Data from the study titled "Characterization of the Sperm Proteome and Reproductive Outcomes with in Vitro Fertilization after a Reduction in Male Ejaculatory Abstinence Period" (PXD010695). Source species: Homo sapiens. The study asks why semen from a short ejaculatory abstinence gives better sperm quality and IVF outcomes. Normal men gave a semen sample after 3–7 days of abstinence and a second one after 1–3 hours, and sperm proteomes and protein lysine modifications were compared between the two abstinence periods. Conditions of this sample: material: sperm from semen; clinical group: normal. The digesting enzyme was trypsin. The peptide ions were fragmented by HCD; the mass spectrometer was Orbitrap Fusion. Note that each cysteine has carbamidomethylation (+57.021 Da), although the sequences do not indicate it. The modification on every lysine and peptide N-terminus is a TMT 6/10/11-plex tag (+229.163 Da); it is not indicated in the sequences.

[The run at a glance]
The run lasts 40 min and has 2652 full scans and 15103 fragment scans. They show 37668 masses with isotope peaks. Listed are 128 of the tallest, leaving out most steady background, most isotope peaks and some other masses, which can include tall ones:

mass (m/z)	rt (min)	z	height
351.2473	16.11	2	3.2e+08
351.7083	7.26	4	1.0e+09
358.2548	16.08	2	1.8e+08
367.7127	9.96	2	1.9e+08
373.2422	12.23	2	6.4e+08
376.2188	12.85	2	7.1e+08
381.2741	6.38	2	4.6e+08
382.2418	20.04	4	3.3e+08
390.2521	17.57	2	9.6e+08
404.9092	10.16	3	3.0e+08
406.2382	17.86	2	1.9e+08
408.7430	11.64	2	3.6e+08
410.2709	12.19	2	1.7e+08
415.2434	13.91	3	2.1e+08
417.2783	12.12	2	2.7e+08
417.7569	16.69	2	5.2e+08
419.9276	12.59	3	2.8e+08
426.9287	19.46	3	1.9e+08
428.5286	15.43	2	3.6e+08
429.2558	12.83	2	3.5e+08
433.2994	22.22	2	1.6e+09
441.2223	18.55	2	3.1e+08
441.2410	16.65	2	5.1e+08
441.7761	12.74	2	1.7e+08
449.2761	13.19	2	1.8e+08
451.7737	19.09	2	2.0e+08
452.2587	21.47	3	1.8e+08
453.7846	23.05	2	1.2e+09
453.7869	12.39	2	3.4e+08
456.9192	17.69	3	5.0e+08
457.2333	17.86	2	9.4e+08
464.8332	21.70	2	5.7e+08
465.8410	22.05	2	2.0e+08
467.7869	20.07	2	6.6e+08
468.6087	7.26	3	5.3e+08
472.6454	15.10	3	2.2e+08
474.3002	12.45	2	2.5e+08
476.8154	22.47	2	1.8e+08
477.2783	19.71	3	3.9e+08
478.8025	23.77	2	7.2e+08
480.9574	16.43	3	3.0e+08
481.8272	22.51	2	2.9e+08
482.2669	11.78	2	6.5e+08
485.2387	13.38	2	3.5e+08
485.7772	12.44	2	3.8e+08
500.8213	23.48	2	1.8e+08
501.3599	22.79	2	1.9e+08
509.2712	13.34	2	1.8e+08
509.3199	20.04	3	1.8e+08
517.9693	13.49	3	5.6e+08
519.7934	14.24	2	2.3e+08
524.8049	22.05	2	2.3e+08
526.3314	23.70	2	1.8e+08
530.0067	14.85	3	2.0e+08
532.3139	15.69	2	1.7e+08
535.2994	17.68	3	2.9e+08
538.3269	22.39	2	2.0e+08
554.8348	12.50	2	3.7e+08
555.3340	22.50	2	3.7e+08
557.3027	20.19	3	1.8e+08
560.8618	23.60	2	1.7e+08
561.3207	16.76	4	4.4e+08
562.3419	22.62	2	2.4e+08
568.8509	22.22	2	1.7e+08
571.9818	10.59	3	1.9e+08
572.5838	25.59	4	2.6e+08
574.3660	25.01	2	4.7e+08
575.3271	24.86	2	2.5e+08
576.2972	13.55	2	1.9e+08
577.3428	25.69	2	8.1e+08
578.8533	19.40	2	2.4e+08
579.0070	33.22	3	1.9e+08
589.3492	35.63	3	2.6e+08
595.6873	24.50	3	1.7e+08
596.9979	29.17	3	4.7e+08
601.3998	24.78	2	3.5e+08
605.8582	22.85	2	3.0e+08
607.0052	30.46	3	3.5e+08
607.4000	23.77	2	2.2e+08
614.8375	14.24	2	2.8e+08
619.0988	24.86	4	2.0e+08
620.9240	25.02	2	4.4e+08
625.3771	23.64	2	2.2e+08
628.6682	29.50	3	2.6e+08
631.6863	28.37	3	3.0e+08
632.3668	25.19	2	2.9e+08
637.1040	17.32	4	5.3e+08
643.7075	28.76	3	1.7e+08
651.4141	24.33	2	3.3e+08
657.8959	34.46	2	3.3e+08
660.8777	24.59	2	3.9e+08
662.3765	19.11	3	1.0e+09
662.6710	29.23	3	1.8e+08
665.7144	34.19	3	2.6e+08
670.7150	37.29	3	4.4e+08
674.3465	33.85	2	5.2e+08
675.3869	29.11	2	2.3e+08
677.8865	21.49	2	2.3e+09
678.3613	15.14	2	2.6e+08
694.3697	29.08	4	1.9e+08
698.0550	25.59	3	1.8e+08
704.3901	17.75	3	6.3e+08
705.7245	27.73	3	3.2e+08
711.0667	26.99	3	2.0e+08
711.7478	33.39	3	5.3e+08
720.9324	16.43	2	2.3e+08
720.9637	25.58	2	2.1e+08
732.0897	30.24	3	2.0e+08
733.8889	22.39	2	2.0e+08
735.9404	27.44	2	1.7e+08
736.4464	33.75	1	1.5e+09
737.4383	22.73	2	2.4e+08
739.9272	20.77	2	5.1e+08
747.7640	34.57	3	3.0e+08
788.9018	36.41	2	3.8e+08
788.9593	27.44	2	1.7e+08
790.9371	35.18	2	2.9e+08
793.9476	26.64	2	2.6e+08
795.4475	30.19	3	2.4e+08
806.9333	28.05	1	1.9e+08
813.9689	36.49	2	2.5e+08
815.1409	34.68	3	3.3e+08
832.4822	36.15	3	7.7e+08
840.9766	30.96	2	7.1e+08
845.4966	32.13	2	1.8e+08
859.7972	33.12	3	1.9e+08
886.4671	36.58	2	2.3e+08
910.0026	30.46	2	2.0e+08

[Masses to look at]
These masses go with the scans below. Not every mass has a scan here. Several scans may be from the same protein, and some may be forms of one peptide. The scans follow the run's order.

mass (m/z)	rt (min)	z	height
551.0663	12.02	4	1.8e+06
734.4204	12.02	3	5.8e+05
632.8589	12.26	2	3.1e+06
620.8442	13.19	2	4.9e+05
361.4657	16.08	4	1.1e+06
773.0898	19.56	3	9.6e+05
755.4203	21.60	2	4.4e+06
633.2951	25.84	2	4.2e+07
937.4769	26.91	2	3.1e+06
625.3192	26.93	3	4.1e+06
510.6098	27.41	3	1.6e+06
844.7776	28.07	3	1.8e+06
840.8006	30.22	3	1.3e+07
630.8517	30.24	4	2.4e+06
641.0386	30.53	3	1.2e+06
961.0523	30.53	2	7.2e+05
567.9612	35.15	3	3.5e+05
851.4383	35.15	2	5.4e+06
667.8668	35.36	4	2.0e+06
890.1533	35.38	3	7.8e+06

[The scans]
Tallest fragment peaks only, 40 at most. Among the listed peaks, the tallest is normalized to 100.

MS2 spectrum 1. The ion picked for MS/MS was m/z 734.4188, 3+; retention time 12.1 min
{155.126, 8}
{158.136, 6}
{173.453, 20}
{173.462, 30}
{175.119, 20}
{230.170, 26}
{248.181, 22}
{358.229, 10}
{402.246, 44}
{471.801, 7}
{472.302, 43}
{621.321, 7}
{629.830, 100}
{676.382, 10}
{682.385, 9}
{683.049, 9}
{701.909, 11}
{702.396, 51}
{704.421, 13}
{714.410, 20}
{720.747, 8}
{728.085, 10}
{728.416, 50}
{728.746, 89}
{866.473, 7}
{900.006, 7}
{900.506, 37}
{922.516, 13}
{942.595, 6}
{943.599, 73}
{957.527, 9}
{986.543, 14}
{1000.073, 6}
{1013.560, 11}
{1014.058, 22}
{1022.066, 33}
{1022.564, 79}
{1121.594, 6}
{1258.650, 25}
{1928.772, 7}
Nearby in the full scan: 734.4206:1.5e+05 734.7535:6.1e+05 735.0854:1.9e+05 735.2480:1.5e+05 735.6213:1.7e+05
Top candidate: QLKDHSCKDNIR
Confidence in the match: almost certain
From: EF-hand domain-containing protein 1 (EFHC1, Q5JVL4)
Peaks accounted for:
  175.119 y1
  230.170 cleaved tag
  358.229 b1
  402.246 y3
  472.302 b4^2+
  621.321 y8-NH3^2+
  629.830 y8^2+
  728.416 parent-H2O^3+
  728.746 parent-NH3^3+
  900.506 b9^2+
  922.516 y11^2+
  943.599 b4
  957.527 b10^2+
  1121.594 y7
  1258.650 y8

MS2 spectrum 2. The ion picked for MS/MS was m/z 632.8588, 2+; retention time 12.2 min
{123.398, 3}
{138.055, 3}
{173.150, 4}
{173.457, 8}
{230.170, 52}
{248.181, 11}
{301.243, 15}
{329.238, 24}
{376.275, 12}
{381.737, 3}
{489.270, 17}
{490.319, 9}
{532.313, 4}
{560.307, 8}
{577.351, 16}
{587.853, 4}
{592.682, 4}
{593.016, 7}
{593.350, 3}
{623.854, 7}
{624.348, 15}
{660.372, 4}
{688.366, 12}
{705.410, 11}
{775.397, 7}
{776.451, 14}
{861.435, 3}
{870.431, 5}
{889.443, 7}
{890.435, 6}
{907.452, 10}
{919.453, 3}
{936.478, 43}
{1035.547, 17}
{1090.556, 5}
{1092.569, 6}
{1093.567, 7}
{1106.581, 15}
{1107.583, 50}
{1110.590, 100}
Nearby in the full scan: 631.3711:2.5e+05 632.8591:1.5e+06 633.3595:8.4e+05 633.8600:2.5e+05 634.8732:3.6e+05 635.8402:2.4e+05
Top candidate: VCAQSNK
Confidence in the match: almost certain
From: T-complex protein 1 subunit zeta-2 (CCT6B, Q92526)
Peaks accounted for:
  230.170 cleaved tag
  301.243 a1
  329.238 b1
  376.275 y1
  489.270 b2
  490.319 y2
  532.313 a3
  560.307 b3
  577.351 y3
  623.854 parent-H2O^2+
  624.348 parent-NH3^2+
  660.372 a4
  688.366 b4
  705.410 y4
  775.397 b5
  776.451 y5
  889.443 b6
  919.453 y6-NH3
  936.478 y6

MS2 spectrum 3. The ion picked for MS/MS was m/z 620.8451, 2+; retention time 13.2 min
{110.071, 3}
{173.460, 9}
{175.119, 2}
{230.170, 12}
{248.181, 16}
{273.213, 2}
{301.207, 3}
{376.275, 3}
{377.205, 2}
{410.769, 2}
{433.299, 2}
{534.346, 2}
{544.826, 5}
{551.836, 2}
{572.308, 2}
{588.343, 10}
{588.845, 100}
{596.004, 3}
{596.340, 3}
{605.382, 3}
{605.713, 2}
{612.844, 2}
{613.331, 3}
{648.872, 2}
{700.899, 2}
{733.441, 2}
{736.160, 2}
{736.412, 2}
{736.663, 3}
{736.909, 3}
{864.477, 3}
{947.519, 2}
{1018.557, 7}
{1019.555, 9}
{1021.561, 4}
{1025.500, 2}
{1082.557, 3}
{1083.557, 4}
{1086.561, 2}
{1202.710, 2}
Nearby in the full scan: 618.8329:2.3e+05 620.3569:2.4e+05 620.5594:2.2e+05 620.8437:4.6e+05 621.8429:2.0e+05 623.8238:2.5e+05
Top candidate: M[Oxidation]MQATGK
Confidence in the match: highly likely
From: Islet cell autoantigen 1 (ICA1, Q05084)
Peaks accounted for:
  230.170 cleaved tag
  376.275 y1
  377.205 b1
  433.299 y2
  534.346 y3
  572.308 b3-CH4SO
  588.845 parent-CH4SO^2+
  605.382 y4
  733.441 y5
  864.477 y6

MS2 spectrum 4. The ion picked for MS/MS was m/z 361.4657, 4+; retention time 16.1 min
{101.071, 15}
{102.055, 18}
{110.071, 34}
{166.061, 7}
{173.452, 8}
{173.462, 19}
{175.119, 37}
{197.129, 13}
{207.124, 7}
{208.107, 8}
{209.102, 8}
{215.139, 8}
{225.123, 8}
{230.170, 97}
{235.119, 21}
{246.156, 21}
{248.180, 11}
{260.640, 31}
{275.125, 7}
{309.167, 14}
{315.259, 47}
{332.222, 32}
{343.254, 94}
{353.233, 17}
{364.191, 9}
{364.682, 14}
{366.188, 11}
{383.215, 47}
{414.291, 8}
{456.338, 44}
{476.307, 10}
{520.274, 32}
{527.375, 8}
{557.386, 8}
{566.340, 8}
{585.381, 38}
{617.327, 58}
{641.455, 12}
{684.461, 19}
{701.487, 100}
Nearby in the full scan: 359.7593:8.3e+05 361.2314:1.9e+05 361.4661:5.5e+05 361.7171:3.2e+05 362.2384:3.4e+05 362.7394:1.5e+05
Top candidate: ILEIQPHHAR
Confidence in the match: almost certain
From: GPI ethanolamine phosphate transferase 3, catalytic subunit (PIGO, Q8TEQ8)
Peaks accounted for:
  101.071 Q immonium
  102.055 E immonium
  110.071 H immonium
  175.119 y1
  207.124 internal PH-CO
  209.102 internal HA
  230.170 cleaved tag
  235.119 internal PH
  246.156 y2
  260.640 y4^2+
  275.125 internal HH
  309.167 y5^2+
  315.259 a1
  343.254 b1
  364.682 y6-NH3^2+
  366.188 y3-NH3
  383.215 y3
  456.338 b2
  520.274 y4
  557.386 a3
  585.381 b3
  617.327 y5

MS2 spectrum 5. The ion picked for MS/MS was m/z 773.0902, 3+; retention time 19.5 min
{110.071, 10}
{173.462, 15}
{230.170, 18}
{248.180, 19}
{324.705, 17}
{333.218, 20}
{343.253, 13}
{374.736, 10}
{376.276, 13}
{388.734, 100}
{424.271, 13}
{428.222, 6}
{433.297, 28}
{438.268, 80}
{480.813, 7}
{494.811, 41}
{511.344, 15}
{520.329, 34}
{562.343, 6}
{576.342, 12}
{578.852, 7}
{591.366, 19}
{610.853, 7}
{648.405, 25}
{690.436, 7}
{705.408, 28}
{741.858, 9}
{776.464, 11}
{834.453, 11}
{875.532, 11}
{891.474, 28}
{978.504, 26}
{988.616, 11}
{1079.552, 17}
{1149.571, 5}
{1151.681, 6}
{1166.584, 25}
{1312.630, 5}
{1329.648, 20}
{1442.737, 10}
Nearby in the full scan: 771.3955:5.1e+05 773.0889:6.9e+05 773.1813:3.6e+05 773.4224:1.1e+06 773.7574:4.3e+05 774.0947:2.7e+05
Top candidate: IPAHQVLYSTSGENASGK
Confidence in the match: almost certain
From: Myoferlin (MYOF, Q9NZM1)
Peaks accounted for:
  110.071 H immonium
  230.170 cleaved tag
  324.705 b4^2+
  343.253 b1
  376.276 y1
  388.734 b5^2+
  433.297 y2
  438.268 b6^2+
  494.811 b7^2+
  511.344 b3
  520.329 y3
  576.342 b8^2+
  591.366 y4
  610.853 b9-H2O^2+
  648.405 b4
  705.408 y5
  776.464 b5
  834.453 y6
  875.532 b6
  891.474 y7
  978.504 y8
  988.616 b7
  1079.552 y9
  1151.681 b8
  1166.584 y10
  1312.630 y11-NH3
  1329.648 y11
  1442.737 y12

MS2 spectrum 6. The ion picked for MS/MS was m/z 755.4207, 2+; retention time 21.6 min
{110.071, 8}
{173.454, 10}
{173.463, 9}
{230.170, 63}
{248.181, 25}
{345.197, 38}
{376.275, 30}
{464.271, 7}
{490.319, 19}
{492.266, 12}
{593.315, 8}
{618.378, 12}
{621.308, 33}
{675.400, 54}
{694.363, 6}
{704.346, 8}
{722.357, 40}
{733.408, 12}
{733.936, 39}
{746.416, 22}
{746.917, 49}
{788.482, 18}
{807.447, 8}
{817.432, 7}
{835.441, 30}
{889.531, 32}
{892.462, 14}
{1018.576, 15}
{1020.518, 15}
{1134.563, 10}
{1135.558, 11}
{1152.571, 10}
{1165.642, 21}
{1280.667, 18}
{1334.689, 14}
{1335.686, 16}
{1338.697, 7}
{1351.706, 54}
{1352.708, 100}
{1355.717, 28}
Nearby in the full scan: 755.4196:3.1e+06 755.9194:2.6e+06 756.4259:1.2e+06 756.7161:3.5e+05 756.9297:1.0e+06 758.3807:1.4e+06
Top candidate: DFETIGQNK
Confidence in the match: almost certain
From: Myoferlin (MYOF, Q9NZM1)
Peaks accounted for:
  230.170 cleaved tag
  345.197 b1
  376.275 y1
  464.271 a2
  490.319 y2
  492.266 b2
  593.315 a3
  618.378 y3
  621.308 b3
  675.400 y4
  694.363 a4
  704.346 b4-H2O
  722.357 b4
  746.416 parent-H2O^2+
  788.482 y5
  807.447 a5
  817.432 b5-H2O
  835.441 b5
  889.531 y6
  892.462 b6
  1018.576 y7
  1020.518 b7
  1134.563 b8
  1135.558 b8 13C
  1165.642 y8

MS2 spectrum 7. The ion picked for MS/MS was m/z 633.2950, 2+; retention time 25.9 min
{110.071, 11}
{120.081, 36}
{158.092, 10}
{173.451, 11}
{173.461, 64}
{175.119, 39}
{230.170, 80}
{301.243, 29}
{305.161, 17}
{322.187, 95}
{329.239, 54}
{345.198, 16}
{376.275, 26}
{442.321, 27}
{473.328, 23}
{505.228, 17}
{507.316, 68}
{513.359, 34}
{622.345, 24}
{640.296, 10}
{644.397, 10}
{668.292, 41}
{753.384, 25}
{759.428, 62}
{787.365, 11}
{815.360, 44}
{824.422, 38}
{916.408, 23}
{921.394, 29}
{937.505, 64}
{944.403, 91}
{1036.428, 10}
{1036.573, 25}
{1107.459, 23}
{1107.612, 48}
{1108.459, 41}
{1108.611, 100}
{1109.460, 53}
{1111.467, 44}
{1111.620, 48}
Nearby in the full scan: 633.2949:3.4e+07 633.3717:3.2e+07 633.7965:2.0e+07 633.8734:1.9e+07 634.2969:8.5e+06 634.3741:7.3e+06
Top candidate: DCYFEFR
Confidence in the match: almost certain
From: Ciliary microtubule inner protein 2C (CIMIP2C, A6NJV1)
Peaks accounted for:
  120.081 F immonium
  158.092 y1-NH3
  175.119 y1
  230.170 cleaved tag
  305.161 y2-NH3
  322.187 y2
  345.198 b1
  505.228 b2
  640.296 a3
  668.292 b3
  787.365 a4
  815.360 b4
  916.408 a5
  921.394 y6
  944.403 b5
Probably co-isolated: VLAMDMK, charge 2, m/z 633.37; its peaks: y1 376.275, b2 442.321, y2 507.316, b3 513.359, y3 622.345, b4 644.397, y4 753.384, b5 759.428, y5 824.422, y6 937.505

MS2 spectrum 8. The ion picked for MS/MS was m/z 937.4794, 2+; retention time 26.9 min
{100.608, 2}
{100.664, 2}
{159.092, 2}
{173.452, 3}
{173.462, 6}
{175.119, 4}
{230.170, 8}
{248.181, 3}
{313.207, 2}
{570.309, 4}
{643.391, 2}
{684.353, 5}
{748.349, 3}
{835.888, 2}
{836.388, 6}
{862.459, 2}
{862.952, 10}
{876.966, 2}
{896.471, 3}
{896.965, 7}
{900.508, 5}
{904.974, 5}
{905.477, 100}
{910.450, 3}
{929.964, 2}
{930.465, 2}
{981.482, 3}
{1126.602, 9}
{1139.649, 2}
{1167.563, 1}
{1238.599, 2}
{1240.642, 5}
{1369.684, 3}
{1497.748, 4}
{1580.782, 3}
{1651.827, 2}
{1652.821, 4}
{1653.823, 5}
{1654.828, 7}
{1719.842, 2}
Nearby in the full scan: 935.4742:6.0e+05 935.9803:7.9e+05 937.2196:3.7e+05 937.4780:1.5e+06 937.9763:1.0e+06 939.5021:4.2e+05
Top candidate: M[Oxidation]QENPEAWAQGIVR
Confidence in the match: highly likely
From: Cytosolic 5'-nucleotidase 1B (NT5C1B, Q96P26)
Peaks accounted for:
  159.092 W immonium
  175.119 y1
  230.170 cleaved tag
  570.309 b3-CH4SO
  643.391 y6
  684.353 b4-CH4SO
  748.349 b4
  900.508 y8
  905.477 parent-CH4SO^2+
  910.450 b6-CH4SO
  981.482 b7-CH4SO
  1126.602 y10
  1167.563 b8-CH4SO
  1238.599 b9-CH4SO
  1240.642 y11
  1369.684 y12
  1497.748 y13

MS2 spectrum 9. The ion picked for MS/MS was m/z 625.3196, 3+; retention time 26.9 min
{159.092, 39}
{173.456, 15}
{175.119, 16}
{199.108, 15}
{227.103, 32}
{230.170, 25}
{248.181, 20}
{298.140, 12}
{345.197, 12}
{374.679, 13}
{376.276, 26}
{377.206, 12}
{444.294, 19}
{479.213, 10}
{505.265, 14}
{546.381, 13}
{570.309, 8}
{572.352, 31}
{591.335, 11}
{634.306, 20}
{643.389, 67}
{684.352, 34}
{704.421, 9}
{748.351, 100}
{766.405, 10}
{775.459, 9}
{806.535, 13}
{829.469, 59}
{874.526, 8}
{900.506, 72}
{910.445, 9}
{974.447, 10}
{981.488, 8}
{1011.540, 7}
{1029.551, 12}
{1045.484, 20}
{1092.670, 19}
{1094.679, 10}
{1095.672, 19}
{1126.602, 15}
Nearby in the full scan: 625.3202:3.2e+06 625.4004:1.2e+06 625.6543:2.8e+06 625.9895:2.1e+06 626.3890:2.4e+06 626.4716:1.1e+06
Same neutral mass as scan 8, in a different charge state and at about the same time. Shared peaks include that scan's b4, y1, y6, y8 and y10.
Top candidate: M[Oxidation]QENPEAWAQGIVR
Confidence in the match: almost certain
From: Cytosolic 5'-nucleotidase 1B (NT5C1B, Q96P26)
Peaks accounted for:
  159.092 W immonium
  175.119 y1
  199.108 internal PE-CO
  227.103 internal PE
  230.170 cleaved tag
  298.140 internal PEA
  377.206 b1
  444.294 y4
  505.265 b2
  570.309 b3-CH4SO
  572.352 y5
  634.306 b3
  643.389 y6
  684.352 b4-CH4SO
  748.351 b4
  829.469 y7
  900.506 y8
  910.445 b6-CH4SO
  974.447 b6
  981.488 b7-CH4SO
  1011.540 y9-H2O
  1029.551 y9
  1045.484 b7
  1126.602 y10

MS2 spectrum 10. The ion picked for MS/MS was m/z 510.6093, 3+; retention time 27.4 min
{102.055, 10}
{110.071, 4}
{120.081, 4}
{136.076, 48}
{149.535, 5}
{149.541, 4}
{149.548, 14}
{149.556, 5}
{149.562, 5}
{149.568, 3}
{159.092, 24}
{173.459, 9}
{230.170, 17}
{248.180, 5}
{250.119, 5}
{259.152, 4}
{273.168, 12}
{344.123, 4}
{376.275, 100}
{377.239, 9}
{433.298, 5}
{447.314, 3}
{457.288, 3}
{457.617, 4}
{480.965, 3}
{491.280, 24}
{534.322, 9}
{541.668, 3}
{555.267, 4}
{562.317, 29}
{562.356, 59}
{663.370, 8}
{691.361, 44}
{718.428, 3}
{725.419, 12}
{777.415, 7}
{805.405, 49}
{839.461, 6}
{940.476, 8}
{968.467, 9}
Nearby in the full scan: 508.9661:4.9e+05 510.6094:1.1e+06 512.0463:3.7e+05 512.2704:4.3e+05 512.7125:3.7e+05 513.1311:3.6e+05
Top candidate: FNAENYWK
Confidence in the match: almost certain
From: Aldehyde oxidase (AOX1, Q06278)
Peaks accounted for:
  102.055 E immonium
  120.081 F immonium
  136.076 Y immonium
  159.092 W immonium
  230.170 cleaved tag
  273.168 y2-NH3^2+
  376.275 y1
  377.239 b1
  491.280 b2
  534.322 a3
  562.317 b3
  562.356 y2
  663.370 a4
  691.361 b4
  725.419 y3
  805.405 b5
  839.461 y4
  940.476 a6
  968.467 b6

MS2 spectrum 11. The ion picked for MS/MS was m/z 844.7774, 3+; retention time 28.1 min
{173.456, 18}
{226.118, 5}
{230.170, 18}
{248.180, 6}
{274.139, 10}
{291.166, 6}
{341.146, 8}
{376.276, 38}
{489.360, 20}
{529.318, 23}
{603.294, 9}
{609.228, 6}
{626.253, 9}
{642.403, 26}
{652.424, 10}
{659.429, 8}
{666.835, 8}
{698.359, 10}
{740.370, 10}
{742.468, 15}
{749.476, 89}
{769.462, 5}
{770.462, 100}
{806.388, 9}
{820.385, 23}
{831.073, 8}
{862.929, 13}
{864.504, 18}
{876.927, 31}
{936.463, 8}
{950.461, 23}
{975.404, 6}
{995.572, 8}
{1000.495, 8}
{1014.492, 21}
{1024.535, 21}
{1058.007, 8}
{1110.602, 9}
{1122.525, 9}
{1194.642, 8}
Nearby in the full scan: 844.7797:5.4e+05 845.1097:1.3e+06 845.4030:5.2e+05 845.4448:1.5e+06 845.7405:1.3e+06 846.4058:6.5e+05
Top candidate: GLELQPQDNNGLCDPYIK
Confidence in the match: almost certain
From: Myoferlin (MYOF, Q9NZM1)
Peaks accounted for:
  226.118 internal QP
  230.170 cleaved tag
  341.146 internal PQD
  376.276 y1
  489.360 y2
  529.318 b3
  626.253 internal PQDNNG
  642.403 b4
  652.424 y3
  742.468 a5
  749.476 y4
  770.462 b5
  864.504 y5
  995.572 b7
  1024.535 y6
  1110.602 b8
  1194.642 y8

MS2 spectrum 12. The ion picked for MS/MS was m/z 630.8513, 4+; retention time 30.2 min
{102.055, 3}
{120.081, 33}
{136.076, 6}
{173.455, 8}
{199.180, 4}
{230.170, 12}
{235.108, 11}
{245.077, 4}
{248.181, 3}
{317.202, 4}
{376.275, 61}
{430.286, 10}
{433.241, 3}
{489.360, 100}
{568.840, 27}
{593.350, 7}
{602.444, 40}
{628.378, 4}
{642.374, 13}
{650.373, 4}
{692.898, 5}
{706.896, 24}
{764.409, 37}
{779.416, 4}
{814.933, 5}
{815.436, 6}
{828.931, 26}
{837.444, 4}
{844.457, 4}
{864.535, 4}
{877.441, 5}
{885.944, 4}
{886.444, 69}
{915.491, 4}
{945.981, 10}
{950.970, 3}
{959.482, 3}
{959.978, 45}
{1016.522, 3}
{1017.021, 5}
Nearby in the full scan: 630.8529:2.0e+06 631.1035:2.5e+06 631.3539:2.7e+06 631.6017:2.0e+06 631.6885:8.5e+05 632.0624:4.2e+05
Top candidate: SIYGEKFEDEN[Deamidated]FILK
Confidence in the match: almost certain
From: Peptidyl-prolyl cis-trans isomerase A (PPIA, P62937)
Peaks accounted for:
  102.055 E immonium
  120.081 F immonium
  136.076 Y immonium
  230.170 cleaved tag
  245.077 internal ED
  317.202 b1
  376.275 y1
  430.286 b2
  489.360 y2
  568.840 b6^2+
  593.350 b3
  602.444 y3
  642.374 b7^2+
  650.373 b4
  706.896 b8^2+
  764.409 b9^2+
  779.416 b5
  828.931 b10^2+
  864.535 y5
  877.441 b11-H2O^2+
  886.444 b11^2+
  950.970 b12-H2O^2+
  959.978 b12^2+
  1016.522 b13^2+
  1017.021 b13^2+ 13C

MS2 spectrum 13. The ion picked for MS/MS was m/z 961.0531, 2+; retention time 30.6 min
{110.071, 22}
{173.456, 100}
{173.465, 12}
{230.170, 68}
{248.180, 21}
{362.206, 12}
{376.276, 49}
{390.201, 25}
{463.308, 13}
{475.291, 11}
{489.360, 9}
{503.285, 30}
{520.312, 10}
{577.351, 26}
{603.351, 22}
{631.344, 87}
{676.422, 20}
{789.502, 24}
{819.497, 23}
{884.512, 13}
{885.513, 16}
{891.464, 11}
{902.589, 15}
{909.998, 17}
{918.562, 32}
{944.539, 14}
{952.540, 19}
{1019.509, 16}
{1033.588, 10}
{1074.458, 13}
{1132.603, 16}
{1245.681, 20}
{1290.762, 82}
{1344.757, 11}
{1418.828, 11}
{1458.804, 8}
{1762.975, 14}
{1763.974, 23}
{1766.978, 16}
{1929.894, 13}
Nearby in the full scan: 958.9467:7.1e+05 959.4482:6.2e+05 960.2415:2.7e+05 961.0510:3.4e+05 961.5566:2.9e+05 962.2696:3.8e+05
Top candidate: CLQPYQLLVNSK
Confidence in the match: almost certain
From: Melanophilin (MLPH, Q9BV36)
Peaks accounted for:
  230.170 cleaved tag
  362.206 a1
  376.276 y1
  390.201 b1
  463.308 y2
  475.291 a2
  503.285 b2
  577.351 y3
  603.351 a3
  631.344 b3
  676.422 y4
  789.502 y5
  891.464 b5
  902.589 y6
  952.540 parent-NH3^2+
  1132.603 b7
  1245.681 b8
  1290.762 y9
  1344.757 b9
  1418.828 y10
  1458.804 b10

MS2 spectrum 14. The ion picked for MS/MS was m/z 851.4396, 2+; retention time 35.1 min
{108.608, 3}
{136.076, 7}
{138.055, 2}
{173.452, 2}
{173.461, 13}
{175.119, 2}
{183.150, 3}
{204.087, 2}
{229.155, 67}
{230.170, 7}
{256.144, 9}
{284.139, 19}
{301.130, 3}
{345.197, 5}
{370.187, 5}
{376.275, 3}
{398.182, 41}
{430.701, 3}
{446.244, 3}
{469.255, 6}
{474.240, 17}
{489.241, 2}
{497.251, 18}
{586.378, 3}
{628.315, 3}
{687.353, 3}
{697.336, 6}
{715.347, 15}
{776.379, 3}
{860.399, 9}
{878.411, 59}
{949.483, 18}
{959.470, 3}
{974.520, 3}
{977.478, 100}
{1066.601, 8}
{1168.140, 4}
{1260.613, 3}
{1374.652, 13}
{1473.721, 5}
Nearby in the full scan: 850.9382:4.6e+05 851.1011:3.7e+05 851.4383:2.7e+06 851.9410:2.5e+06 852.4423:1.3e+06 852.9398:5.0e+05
Top candidate: DEPGSYVPWNVPI
Confidence in the match: almost certain
From: Aldehyde oxidase (AOX1, Q06278)
Peaks accounted for:
  136.076 Y immonium
  229.155 y2
  230.170 cleaved tag
  256.144 internal PW-CO
  284.139 internal PW
  301.130 internal WN
  345.197 b1
  398.182 internal PWN
  446.244 a2
  474.240 b2
  497.251 internal VPWN
  628.315 b4
  687.353 a5
  697.336 b5-H2O
  715.347 b5
  860.399 b6-H2O
  878.411 b6
  949.483 a7
  959.470 b7-H2O
  977.478 b7
  1260.613 b9
  1374.652 b10
  1473.721 b11

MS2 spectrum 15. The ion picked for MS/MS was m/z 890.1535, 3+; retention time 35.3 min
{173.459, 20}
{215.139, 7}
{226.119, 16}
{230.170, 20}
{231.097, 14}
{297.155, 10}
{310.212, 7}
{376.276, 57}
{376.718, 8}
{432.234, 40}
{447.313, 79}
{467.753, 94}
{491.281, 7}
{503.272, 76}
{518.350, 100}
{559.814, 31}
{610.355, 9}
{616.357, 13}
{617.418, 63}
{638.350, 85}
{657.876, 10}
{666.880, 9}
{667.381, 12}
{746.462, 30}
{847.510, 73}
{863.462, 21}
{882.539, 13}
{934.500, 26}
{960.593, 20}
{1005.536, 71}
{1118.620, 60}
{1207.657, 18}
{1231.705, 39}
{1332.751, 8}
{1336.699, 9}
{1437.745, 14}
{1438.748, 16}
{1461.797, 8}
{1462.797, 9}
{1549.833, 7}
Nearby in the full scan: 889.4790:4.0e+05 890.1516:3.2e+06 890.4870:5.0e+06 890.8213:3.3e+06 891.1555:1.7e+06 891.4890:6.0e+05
Top candidate: GFGFPQAALITESCITEVAAK
Confidence in the match: almost certain
From: Aldehyde oxidase (AOX1, Q06278)
Peaks accounted for:
  215.139 internal IT
  226.119 internal PQ
  230.170 cleaved tag
  231.097 internal TE
  297.155 internal PQA
  376.276 y1
  447.313 y2
  491.281 b3
  518.350 y3
  610.355 a4
  617.418 y4
  638.350 b4
  746.462 y5
  847.510 y6
  863.462 b6
  934.500 b7
  960.593 y7
  1005.536 b8
  1118.620 b9
  1207.657 y9
  1231.705 b10
  1332.751 b11
  1336.699 y10
  1437.745 y11
  1438.748 y11 13C
  1461.797 b12
  1462.797 b12 13C

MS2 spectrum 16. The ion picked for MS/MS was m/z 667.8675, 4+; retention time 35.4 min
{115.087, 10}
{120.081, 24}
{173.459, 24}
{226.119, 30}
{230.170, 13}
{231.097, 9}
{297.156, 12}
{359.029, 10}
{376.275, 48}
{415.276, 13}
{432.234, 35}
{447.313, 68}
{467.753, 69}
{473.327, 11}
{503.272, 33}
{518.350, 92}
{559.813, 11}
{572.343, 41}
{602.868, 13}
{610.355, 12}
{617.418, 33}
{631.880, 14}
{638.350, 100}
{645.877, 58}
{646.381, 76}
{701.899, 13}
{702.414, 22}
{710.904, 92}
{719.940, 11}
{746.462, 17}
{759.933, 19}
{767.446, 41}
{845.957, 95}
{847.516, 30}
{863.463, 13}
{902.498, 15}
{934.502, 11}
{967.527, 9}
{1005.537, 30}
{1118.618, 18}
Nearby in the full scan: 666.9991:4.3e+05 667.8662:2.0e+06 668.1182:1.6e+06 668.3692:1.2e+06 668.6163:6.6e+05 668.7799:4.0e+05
The same neutral mass as scan 15, in a different charge state and at about the same time. Recurring here: that scan's b8, b9, y1, y2, y3, y4, y5 and y6.
Top candidate: GFGFPQAALITESCITEVAAK
Confidence in the match: almost certain
From: Aldehyde oxidase (AOX1, Q06278)
Peaks accounted for:
  120.081 F immonium
  230.170 cleaved tag
  297.156 internal PQA
  376.275 y1
  447.313 y2
  518.350 y3
  610.355 a4
  617.418 y4
  638.350 b4
  746.462 y5
  847.516 y6
  863.463 b6
  934.502 b7
  967.527 y16^2+
  1005.537 b8
  1118.618 b9

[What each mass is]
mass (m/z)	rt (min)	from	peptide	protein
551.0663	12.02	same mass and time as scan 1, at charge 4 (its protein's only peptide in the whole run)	QLKDHSCKDNIR	EFHC1 (rests on one peptide)
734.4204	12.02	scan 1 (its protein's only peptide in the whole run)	QLKDHSCKDNIR	EFHC1 (rests on one peptide)
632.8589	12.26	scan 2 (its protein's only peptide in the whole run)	VCAQSNK	CCT6B (rests on one peptide)
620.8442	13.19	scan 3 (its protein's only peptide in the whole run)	M[Oxidation]MQATGK	ICA1 (rests on one peptide)
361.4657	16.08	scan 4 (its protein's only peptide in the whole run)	ILEIQPHHAR	PIGO (rests on one peptide)
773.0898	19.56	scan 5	IPAHQVLYSTSGENASGK	MYOF
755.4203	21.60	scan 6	DFETIGQNK	MYOF
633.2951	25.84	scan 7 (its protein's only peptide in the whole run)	DCYFEFR	CIMIP2C (rests on one peptide)
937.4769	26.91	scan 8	M[Oxidation]QENPEAWAQGIVR	NT5C1B
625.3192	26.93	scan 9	M[Oxidation]QENPEAWAQGIVR	NT5C1B
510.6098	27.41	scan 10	FNAENYWK	AOX1
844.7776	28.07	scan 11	GLELQPQDNNGLCDPYIK	MYOF
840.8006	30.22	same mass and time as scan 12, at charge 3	SIYGEKFEDEN[Deamidated]FILK	PPIA
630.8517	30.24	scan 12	SIYGEKFEDEN[Deamidated]FILK	PPIA
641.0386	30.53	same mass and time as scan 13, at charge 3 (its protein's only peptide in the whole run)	CLQPYQLLVNSK	MLPH (rests on one peptide)
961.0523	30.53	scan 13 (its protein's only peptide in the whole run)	CLQPYQLLVNSK	MLPH (rests on one peptide)
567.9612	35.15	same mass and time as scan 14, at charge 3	DEPGSYVPWNVPI	AOX1
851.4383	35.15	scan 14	DEPGSYVPWNVPI	AOX1
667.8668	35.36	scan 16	GFGFPQAALITESCITEVAAK	AOX1
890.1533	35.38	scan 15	GFGFPQAALITESCITEVAAK	AOX1

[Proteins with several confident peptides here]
- Scans 5, 6 and 11: 3 peptides of Myoferlin (MYOF, Q9NZM1). These scans cover residues 71-79, 791-808 and 1562-1579 of its 2061 residues.
- Scans 10, 14, 15 and 16: 3 peptides of Aldehyde oxidase (AOX1, Q06278). These scans cover residues 922-942, 996-1003 and 1326-1338 of its 1338 residues.